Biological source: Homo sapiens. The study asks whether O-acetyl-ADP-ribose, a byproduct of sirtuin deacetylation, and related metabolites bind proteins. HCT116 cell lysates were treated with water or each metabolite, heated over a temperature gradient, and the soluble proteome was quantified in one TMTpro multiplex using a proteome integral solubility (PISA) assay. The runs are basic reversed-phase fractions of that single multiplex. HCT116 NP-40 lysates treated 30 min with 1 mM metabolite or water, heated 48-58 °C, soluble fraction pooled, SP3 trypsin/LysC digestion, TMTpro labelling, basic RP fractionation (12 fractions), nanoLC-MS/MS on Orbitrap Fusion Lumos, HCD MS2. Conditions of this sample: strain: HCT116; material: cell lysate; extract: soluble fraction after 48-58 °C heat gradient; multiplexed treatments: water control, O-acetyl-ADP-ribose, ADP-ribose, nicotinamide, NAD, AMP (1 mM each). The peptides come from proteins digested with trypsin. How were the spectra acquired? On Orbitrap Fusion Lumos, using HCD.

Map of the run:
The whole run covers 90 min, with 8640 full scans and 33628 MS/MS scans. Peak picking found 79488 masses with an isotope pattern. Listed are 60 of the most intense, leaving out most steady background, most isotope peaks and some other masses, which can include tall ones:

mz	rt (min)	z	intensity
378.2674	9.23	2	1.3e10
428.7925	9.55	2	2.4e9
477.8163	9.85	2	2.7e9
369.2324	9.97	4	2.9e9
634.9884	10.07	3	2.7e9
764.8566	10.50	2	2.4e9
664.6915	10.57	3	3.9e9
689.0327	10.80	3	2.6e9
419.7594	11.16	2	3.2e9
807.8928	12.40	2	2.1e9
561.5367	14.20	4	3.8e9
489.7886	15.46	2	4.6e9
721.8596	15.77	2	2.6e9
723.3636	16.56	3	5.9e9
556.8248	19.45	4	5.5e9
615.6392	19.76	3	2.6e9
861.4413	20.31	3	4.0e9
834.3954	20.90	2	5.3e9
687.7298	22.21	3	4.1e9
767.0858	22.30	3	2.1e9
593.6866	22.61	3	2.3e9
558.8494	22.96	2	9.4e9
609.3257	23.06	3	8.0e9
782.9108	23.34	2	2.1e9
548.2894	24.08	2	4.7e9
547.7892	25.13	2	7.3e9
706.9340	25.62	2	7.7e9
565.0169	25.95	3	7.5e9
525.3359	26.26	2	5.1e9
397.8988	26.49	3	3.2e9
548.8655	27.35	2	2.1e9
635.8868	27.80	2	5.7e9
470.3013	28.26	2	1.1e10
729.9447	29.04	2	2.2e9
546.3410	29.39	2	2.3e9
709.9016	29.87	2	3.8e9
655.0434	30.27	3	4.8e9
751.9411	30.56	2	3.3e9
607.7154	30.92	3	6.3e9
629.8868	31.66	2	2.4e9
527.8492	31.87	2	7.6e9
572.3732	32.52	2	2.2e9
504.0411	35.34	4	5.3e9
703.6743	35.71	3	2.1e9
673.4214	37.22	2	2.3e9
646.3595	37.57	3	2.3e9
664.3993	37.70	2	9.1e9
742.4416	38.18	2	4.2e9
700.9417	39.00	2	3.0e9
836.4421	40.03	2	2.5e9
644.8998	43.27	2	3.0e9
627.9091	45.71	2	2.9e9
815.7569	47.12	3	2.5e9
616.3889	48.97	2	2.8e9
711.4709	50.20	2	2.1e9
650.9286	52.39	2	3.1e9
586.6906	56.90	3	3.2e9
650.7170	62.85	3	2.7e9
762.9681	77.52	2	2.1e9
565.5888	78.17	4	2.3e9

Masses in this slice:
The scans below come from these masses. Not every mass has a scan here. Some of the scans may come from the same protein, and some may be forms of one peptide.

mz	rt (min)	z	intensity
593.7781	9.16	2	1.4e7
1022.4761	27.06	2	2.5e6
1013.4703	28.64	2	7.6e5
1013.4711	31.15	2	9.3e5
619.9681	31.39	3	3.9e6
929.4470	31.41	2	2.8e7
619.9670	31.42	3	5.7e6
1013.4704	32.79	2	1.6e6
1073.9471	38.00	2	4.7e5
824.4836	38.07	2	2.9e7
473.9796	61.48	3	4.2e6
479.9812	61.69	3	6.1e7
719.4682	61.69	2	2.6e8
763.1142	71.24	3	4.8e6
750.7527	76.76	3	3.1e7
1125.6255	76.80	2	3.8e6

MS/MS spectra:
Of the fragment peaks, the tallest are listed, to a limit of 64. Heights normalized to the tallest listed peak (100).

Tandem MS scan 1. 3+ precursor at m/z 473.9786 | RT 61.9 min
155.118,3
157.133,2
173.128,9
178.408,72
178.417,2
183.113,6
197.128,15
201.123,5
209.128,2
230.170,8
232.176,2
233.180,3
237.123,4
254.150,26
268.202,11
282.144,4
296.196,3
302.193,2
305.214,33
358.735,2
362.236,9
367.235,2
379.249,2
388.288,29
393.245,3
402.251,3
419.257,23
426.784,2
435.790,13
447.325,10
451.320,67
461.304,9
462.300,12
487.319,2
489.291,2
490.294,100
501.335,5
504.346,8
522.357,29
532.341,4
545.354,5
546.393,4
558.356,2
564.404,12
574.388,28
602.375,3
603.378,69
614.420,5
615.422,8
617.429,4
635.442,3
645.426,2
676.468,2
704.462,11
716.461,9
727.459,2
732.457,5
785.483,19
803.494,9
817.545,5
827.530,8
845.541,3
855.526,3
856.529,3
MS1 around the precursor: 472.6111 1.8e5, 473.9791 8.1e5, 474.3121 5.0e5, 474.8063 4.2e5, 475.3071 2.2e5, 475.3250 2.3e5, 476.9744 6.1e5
Proposed peptide: [+304.2071]-NALLS[-18.0106]LAK[+304.2071], 0.75
Protein: Annexin A1 (ANXA1, P04083), if the peptide is right
Fragment annotation: y1 +K[+304.2071] = 451.320, y2 +A = 522.357, y3 +L = 635.442, y4 +S[-18.0106] = 704.462, y5 +L = 817.545, y7++ +AL = 501.335, b1 +[+304.2071]-N = 419.257, b2 +A = 490.294, b3 +L = 603.378, b4 +L = 716.461, b5 +S[-18.0106] = 785.483, y2-H2O = 504.346, y3-H2O = 617.429, a2 = 462.300, int(LS[-18.0106]-CO) = 155.118, int(LS[-18.0106]) = 183.113, int(S[-18.0106]LA) = 254.150, int(LLS[-18.0106]) = 296.196, int(ALLS[-18.0106]) = 367.235, cleaved tag = 305.214

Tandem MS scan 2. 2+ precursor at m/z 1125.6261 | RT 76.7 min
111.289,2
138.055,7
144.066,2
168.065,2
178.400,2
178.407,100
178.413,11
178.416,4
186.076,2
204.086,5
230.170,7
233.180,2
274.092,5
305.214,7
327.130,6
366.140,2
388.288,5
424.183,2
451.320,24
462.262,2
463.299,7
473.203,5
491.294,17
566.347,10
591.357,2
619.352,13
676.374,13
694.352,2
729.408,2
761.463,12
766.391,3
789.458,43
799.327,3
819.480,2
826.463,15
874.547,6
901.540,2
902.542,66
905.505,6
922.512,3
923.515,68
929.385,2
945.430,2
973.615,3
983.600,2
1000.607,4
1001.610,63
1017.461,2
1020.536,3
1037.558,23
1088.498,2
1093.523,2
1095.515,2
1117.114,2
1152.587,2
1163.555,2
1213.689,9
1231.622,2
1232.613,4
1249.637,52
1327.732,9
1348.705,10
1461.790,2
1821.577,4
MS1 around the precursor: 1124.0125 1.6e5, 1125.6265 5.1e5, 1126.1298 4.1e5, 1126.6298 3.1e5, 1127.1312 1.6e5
Proposed peptide: [+304.2071]-WQGLIVPDNPPYDK[+304.2071], 0.99
Protein: Ubiquitin-conjugating enzyme E2 L3 (UBE2L3, P68036)
Fragment annotation: y1 +K[+304.2071] = 451.320, y2 +D = 566.347, y3 +Y = 729.408, y4 +P = 826.463, y5 +P = 923.515, y6 +N = 1037.558, y7 +D = 1152.587, y8 +P = 1249.637, y9 +V = 1348.705, y10 +I = 1461.790, b1 +[+304.2071]-W = 491.294, b2 +Q = 619.352, b3 +G = 676.374, b4 +L = 789.458, b5 +I = 902.542, b6 +V = 1001.610, b8 +PD = 1213.689, b9 +N = 1327.732, y5-H2O = 905.505, y6-NH3 = 1020.536, y8-H2O = 1231.622, y8-NH3 = 1232.613, b6-H2O = 983.600, a1 = 463.299, a2 = 591.357, a4 = 761.463, a5 = 874.547, a6 = 973.615, prec-NH3++ = 1117.114, int(PDN) = 327.130, int(PDNP) = 424.183, int(PPYD) = 473.203, cleaved tag = 305.214

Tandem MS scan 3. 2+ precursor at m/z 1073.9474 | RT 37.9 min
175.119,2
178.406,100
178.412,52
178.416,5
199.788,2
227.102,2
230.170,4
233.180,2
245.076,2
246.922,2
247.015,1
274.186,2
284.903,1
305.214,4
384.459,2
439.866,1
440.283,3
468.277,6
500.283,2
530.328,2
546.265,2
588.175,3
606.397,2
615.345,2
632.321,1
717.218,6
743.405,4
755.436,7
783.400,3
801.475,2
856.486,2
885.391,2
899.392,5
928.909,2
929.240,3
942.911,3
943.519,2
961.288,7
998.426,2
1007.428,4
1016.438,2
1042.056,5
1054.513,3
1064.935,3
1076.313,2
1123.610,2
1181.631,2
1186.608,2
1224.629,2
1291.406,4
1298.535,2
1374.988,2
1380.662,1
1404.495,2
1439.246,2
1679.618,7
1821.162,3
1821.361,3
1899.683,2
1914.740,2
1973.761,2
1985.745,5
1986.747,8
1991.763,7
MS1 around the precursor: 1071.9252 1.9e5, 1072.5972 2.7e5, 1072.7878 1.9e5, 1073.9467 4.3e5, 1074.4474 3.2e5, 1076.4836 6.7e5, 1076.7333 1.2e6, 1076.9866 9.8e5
Proposed peptide: [+304.2071]-YFQISQDEDESESED with a sodium ion in place of a proton (+21.982 Da); the site is not settled, 0.90
Protein: Ribosomal protein eL22-like (RPL22L1, Q6P5R6)
Fragment annotation: y5 = 588.175, y6 +E = 717.218, y8 +ED = 961.288, y9 +D = 1076.313, y11 +SQ = 1291.406, y12 +I = 1404.495, y14 +FQ = 1679.618, b1 +[+304.2071]-Y = 468.277, b2 +F = 615.345, b3 +Q = 743.405, b4 +I = 856.486, b5 +S = 943.519, b7 +QD = 1186.608, y2-H2O = 245.076, a1 = 440.283, prec-H2O++ = 1064.935, cleaved tag = 305.214

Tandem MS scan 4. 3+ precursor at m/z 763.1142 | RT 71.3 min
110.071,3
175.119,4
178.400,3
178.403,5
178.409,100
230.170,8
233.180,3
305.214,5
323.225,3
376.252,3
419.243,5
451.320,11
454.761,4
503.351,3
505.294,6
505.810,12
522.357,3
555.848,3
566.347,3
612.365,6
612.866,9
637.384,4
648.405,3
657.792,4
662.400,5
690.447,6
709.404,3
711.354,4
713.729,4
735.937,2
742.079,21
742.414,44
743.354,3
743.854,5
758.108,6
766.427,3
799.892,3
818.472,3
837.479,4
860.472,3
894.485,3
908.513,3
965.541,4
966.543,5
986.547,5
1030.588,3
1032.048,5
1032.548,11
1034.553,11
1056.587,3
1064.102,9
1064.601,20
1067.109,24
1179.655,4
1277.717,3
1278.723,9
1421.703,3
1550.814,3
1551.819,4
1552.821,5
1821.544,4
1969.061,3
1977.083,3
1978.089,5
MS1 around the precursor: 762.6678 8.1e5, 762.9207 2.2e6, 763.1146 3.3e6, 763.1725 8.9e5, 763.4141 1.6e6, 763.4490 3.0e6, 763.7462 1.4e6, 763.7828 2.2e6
Proposed peptide: [+304.2071]-K[+304.2071]GTDVNVFNTILTTR, 0.90
Protein: Annexin A1 (ANXA1, P04083)
Fragment annotation: y1 +R = 175.119, y7 = 818.472, y8 +F = 965.541, y9 +V = 1064.601, y11 +VN = 1277.717, y14 +GTD = 1550.814, b4++ = 505.810, b6++ +VN = 612.365, cleaved tag = 305.214, b6++ isotope = 612.866, y8 isotope = 966.543, y14 isotope = 1551.819, y14 2nd isotope = 1552.821

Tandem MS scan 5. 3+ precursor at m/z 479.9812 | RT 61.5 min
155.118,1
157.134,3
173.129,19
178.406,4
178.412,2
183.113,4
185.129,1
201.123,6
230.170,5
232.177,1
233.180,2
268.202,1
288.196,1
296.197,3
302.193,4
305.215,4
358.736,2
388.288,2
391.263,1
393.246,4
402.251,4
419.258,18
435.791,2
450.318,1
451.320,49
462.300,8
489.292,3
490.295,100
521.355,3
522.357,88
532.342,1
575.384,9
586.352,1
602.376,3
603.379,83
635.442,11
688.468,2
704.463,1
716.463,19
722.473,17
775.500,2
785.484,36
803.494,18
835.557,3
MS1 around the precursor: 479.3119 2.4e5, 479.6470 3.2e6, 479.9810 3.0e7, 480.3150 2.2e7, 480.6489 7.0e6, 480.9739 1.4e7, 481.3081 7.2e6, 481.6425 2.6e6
Proposed peptide: [+304.2071]-NALLSLAK[+304.2071], 0.99
Protein: Annexin A1 (ANXA1, P04083)
Fragment annotation: y1 +K[+304.2071] = 451.320, y2 +A = 522.357, y3 +L = 635.442, y4 +S = 722.473, y5 +L = 835.557, b1 +[+304.2071]-N = 419.258, b2 +A = 490.295, b3 +L = 603.379, b4 +L = 716.463, b5 +S = 803.494, y4-H2O = 704.463, b3-NH3 = 586.352, b5-H2O = 785.484, a1 = 391.263, a2 = 462.300, a3 = 575.384, a4 = 688.468, a5 = 775.500, int(AL-CO) = 157.134, int(LS-CO) = 173.129, int(LS-H2O) = 183.113, int(AL) = 185.129, int(LS) = 201.123, cleaved tag = 305.215

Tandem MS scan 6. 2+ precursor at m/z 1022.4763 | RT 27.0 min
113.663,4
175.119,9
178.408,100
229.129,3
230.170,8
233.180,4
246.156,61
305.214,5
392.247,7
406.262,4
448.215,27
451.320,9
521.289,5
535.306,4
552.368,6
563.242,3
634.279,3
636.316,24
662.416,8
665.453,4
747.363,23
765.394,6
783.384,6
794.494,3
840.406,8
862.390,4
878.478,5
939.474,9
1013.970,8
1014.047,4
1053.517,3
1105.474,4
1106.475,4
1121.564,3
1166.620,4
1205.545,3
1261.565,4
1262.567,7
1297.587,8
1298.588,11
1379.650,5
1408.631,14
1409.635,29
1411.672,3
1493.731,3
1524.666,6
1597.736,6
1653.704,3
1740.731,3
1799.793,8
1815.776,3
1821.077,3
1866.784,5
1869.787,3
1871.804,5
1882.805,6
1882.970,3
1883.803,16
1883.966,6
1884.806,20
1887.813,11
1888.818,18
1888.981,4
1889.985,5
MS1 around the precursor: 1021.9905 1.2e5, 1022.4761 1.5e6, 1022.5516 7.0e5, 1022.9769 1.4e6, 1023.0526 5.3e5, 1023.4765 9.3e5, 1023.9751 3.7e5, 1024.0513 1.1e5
Proposed peptide: [+304.2071]-SEDFGVNEDLADSDAR, 0.99
Protein: Annexin A1 (ANXA1, P04083)
Fragment annotation: y1 +R = 175.119, y2 +A = 246.156, y4 +SD = 448.215, y5 +D = 563.242, y6 +A = 634.279, y7 +L = 747.363, y8 +D = 862.390, y10 +NE = 1105.474, y12 +GV = 1261.565, y13 +F = 1408.631, b1 +[+304.2071]-S = 392.247, b2 +E = 521.289, b3 +D = 636.316, b4 +F = 783.384, b5 +G = 840.406, b6 +V = 939.474, b7 +N = 1053.517, b9 +ED = 1297.587, y2-NH3 = 229.129, prec-NH3++ = 1013.970, cleaved tag = 305.214, y10 isotope = 1106.475, b9 isotope = 1298.588

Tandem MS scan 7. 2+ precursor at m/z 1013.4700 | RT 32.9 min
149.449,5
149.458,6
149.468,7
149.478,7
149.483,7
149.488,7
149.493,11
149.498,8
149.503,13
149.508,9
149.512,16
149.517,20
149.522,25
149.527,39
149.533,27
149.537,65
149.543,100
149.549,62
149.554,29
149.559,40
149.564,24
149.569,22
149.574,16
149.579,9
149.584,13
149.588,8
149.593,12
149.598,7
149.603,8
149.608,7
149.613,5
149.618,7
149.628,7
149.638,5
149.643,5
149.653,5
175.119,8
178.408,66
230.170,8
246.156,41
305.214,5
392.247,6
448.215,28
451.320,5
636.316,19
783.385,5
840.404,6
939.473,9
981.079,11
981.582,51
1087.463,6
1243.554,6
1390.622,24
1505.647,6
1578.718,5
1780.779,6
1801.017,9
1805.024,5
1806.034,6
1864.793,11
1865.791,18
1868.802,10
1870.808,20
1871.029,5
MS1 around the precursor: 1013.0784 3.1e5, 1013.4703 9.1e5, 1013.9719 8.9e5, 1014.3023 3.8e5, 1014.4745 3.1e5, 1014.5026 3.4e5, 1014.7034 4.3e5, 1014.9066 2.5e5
Proposed peptide: [+304.2071]-SEDFGVNED[-18.0106]LADSDAR, 0.35; alternatively [+304.2071]-SEDFGVNEDLAD[-18.0106]SDAR, 0.35; alternatively [+304.2071]-SEDFGVNE[-18.0106]DLADSDAR, 0.20
The peaks do not settle the modification site.
Protein: Annexin A1 (ANXA1, P04083)
Fragment annotation (top candidate): y1 +R = 175.119, y2 +A = 246.156, y4 +SD = 448.215, y10 = 1087.463, y12 +GV = 1243.554, y13 +F = 1390.622, y14 +D = 1505.647, b1 +[+304.2071]-S = 392.247, b3 +ED = 636.316, b4 +F = 783.385, b5 +G = 840.404, b6 +V = 939.473, b12 = 1578.718, b14 +SD = 1780.779, cleaved tag = 305.214

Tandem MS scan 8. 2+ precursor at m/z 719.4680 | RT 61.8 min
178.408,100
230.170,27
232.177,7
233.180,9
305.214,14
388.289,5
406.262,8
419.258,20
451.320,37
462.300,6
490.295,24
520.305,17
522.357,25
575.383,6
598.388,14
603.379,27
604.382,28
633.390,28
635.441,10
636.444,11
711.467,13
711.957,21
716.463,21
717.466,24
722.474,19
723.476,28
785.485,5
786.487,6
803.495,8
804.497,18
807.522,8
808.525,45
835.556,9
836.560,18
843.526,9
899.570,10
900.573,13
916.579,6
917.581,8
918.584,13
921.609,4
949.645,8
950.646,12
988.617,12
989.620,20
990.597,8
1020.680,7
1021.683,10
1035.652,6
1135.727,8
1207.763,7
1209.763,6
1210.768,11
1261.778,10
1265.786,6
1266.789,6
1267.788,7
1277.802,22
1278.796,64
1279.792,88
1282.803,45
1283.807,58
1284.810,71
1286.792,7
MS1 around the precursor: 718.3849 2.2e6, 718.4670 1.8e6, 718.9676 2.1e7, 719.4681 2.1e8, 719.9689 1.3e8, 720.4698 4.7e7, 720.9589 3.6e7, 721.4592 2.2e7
The same neutral mass as scan 5, in a different charge state and at about the same time. Shared peaks include that scan's b3, b4, b5, y1, y2, y3, y4 and y5.
Proposed peptide: [+304.2071]-NALLSLAK[+304.2071], 0.99
Protein: Annexin A1 (ANXA1, P04083)
Fragment annotation: y1 +K[+304.2071] = 451.320, y2 +A = 522.357, y3 +L = 635.441, y4 +S = 722.474, y5 +L = 835.556, b1 +[+304.2071]-N = 419.258, b2 +A = 490.295, b3 +L = 603.379, b4 +L = 716.463, b5 +S = 803.495, b6 +L = 916.579, b5-H2O = 785.485, a2 = 462.300, a3 = 575.383, cleaved tag = 305.214

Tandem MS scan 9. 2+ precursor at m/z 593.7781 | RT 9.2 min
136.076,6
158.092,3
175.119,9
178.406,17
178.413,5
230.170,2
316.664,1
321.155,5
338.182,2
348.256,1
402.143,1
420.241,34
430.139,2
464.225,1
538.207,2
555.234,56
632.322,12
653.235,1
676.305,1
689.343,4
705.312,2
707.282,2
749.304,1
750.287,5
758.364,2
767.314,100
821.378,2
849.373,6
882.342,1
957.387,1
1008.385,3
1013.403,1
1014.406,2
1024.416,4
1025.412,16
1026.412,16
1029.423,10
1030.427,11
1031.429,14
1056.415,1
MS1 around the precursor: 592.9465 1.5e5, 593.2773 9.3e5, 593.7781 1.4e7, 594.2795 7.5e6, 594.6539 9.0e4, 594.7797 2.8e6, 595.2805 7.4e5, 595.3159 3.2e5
Proposed peptide: [+304.2071]-DPDGC[+57.0215]YR, 0.99
Protein: Cytochrome c oxidase assembly factor 7 (COA7, Q96BR5)
Fragment annotation: y1 +R = 175.119, y2 +Y = 338.182, y4 +GC[+57.0215] = 555.234, y6 +PD = 767.314, b1 +[+304.2071]-D = 420.241, b3 +PD = 632.322, b4 +G = 689.343, b5 +C[+57.0215] = 849.373, y1-NH3 = 158.092, y2-NH3 = 321.155, y4-NH3 = 538.207, y5-NH3 = 653.235, y6-H2O = 749.304, y6-NH3 = 750.287, a5 = 821.378, int(PDGC[+57.0215]) = 430.139, imm(Y) = 136.076

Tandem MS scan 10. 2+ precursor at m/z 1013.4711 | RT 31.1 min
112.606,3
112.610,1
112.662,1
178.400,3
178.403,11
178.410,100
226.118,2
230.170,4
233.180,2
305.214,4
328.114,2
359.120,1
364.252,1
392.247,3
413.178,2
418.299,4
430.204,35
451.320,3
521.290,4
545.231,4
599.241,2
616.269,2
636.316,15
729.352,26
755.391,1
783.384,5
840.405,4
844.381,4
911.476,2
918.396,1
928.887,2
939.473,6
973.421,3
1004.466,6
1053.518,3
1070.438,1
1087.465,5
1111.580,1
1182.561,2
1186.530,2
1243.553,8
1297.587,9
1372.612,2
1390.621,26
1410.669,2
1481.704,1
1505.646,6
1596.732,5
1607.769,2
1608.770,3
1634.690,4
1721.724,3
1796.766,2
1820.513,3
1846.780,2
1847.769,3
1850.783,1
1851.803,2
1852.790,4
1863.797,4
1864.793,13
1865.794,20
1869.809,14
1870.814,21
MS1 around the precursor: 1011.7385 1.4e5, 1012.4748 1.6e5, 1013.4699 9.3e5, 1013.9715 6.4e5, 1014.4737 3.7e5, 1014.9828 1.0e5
Against scan 6, this peptide measures about 18.01 Da lighter. The peaks in common include scan 6's b1, b2, b3, b4, b5, b6, b7 and b9. Moved by the same mass: that scan's y4 to 430.204, y5 to 545.231, y6 to 616.269, y7 to 729.352, y8 to 844.381.
Proposed peptide: [+304.2071]-SEDFGVNEDLADSD[-18.0106]AR, 0.55; alternatively [+304.2071]-SEDFGVNEDLADS[-18.0106]DAR, 0.35
The peaks do not settle the modification site.
Protein: Annexin A1 (ANXA1, P04083)
Fragment annotation (top candidate): y4 = 430.204, y5 +D = 545.231, y6 +A = 616.269, y7 +L = 729.352, y8 +D = 844.381, y9 +E = 973.421, y10 +N = 1087.465, y11 +V = 1186.530, y12 +G = 1243.553, y13 +F = 1390.621, y14 +D = 1505.646, y15 +E = 1634.690, b1 +[+304.2071]-S = 392.247, b2 +E = 521.290, b3 +D = 636.316, b4 +F = 783.384, b5 +G = 840.405, b6 +V = 939.473, b7 +N = 1053.518, b8 +E = 1182.561, b9 +D = 1297.587, b10 +L = 1410.669, b11 +A = 1481.704, b12 +D = 1596.732, b15 +SD[-18.0106]A = 1851.803, y4-NH3 = 413.178, y6-NH3 = 599.241, y10-NH3 = 1070.438, y13-H2O = 1372.612, a1 = 364.252, a4 = 755.391, a6 = 911.476, prec-H2O++ = 1004.466, int(NED) = 359.120, cleaved tag = 305.214

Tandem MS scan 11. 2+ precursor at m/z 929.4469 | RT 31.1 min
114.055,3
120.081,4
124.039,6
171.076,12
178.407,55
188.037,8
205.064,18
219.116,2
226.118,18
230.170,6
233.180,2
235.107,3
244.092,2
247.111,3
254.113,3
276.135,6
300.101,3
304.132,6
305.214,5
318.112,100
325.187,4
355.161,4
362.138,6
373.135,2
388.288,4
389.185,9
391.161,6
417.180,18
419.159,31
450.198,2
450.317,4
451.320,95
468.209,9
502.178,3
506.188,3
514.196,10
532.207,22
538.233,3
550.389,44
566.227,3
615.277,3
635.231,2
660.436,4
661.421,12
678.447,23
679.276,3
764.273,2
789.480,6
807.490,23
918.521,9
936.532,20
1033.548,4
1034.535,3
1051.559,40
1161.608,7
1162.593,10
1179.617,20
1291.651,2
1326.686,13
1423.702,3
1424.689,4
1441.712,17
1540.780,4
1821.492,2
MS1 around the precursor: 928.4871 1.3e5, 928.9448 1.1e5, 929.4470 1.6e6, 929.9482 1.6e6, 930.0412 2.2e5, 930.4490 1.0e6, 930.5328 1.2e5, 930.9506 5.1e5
Proposed peptide: [+42.0106]-AGM[+15.9949]VDFQDEEQVK[+304.2071], 0.99
Protein: Cytochrome c oxidase assembly factor 7 (COA7, Q96BR5)
Fragment annotation: y1 +K[+304.2071] = 451.320, y2 +V = 550.389, y3 +Q = 678.447, y4 +E = 807.490, y5 +E = 936.532, y6 +D = 1051.559, y7 +Q = 1179.617, y8 +F = 1326.686, y9 +D = 1441.712, y10 +V = 1540.780, b1 +[+42.0106]-A = 114.055, b2 +G = 171.076, b3 +M[+15.9949] = 318.112, b4 +V = 417.180, b5 +D = 532.207, b6 +F = 679.276, y3-H2O = 660.436, y3-NH3 = 661.421, y4-H2O = 789.480, y5-H2O = 918.521, y6-H2O = 1033.548, y6-NH3 = 1034.535, y7-H2O = 1161.608, y7-NH3 = 1162.593, y9-H2O = 1423.702, y9-NH3 = 1424.689, b3-CH4SO = 254.113, b3-H2O = 300.101, b5-CH4SO = 468.209, b5-H2O = 514.196, b6-CH4SO = 615.277, a4 = 389.185, int(GM[+15.9949]) = 205.064, int(M[+15.9949]V-CO) = 219.116, int(QD) = 244.092, int(M[+15.9949]V) = 247.111, int(FQ) = 276.135, int(GM[+15.9949]V) = 304.132, int(M[+15.9949]VD) = 362.138, int(QDE) = 373.135, int(DFQ) = 391.161, int(GM[+15.9949]VD) = 419.159, int(QDEE) = 502.178, int(DFQD) = 506.188, imm(F) = 120.081, cleaved tag = 305.214

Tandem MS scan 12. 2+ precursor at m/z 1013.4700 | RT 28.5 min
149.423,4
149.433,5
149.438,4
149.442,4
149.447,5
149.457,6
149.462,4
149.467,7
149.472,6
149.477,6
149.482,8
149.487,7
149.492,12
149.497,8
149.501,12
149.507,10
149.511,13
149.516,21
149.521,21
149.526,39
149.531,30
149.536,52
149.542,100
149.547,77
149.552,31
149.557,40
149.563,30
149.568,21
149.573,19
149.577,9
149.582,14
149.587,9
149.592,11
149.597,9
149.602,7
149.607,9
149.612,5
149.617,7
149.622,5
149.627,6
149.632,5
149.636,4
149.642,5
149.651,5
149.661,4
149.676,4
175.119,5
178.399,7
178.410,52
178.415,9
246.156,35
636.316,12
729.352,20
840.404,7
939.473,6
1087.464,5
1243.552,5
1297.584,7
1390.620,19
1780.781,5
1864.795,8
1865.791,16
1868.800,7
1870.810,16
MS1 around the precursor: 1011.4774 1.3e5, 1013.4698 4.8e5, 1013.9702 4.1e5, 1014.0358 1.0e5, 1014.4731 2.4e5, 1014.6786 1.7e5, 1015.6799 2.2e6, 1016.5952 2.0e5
Proposed peptide: [+304.2071]-SEDFGVNEDLAD[-18.0106]SDAR, 0.15; alternatively [+304.2071]-SEDFGVNEDLADSD[-18.0106]AR, 0.15; alternatively [+304.2071]-SEDFGVNEDLADS[-18.0106]DAR, 0.10
The peaks do not settle the modification site.
Protein: Annexin A1 (ANXA1, P04083), if the peptide is right
Fragment annotation (top candidate): y1 +R = 175.119, y2 +A = 246.156, y7 = 729.352, y10 +NED = 1087.464, y12 +GV = 1243.552, y13 +F = 1390.620, b3 +[+304.2071]-SED = 636.316, b5 +FG = 840.404, b6 +V = 939.473, b9 +NED = 1297.584, b14 = 1780.781

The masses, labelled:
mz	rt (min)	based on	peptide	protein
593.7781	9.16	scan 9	[+304.2071]-DPDGC[+57.0215]YR	COA7
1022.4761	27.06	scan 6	[+304.2071]-SEDFGVNEDLADSDAR	ANXA1
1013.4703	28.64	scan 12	[+304.2071]-SEDFGVNEDLAD[-18.0106]SDAR (only a guess)	ANXA1, if the peptide is right
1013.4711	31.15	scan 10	[+304.2071]-SEDFGVNEDLADSD[-18.0106]AR (site uncertain)	ANXA1
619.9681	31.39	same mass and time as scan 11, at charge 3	[+42.0106]-AGM[+15.9949]VDFQDEEQVK[+304.2071]	COA7
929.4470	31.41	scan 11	[+42.0106]-AGM[+15.9949]VDFQDEEQVK[+304.2071]	COA7
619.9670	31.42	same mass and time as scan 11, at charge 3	[+42.0106]-AGM[+15.9949]VDFQDEEQVK[+304.2071]	COA7
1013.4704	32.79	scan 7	[+304.2071]-SEDFGVNED[-18.0106]LADSDAR (site uncertain)	ANXA1
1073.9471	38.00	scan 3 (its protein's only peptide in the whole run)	[+304.2071]-YFQISQDEDESESED with a sodium ion in place of a proton (+21.982 Da); the site is not settled	RPL22L1 (rests on one peptide)
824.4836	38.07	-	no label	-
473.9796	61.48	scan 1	[+304.2071]-NALLS[-18.0106]LAK[+304.2071] (uncertain)	ANXA1, if the peptide is right
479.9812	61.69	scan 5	[+304.2071]-NALLSLAK[+304.2071]	ANXA1
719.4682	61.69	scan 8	[+304.2071]-NALLSLAK[+304.2071]	ANXA1
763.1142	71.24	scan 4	[+304.2071]-K[+304.2071]GTDVNVFNTILTTR	ANXA1
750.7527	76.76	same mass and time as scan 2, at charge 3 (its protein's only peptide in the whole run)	[+304.2071]-WQGLIVPDNPPYDK[+304.2071]	UBE2L3 (rests on one peptide)
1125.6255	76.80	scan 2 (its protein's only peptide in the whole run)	[+304.2071]-WQGLIVPDNPPYDK[+304.2071]	UBE2L3 (rests on one peptide)

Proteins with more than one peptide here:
- Scans 4, 5, 6, 7, 8 and 10: 3 peptides of Annexin A1 (ANXA1, P04083). These scans cover residues 178-185, 189-204 and 214-228 of its 346 residues. Scans 1 and 12 may belong here too.
- Scans 9 and 11: 2 peptides of Cytochrome c oxidase assembly factor 7 (COA7, Q96BR5). These scans cover residues 2-14 and 33-39 of its 231 residues.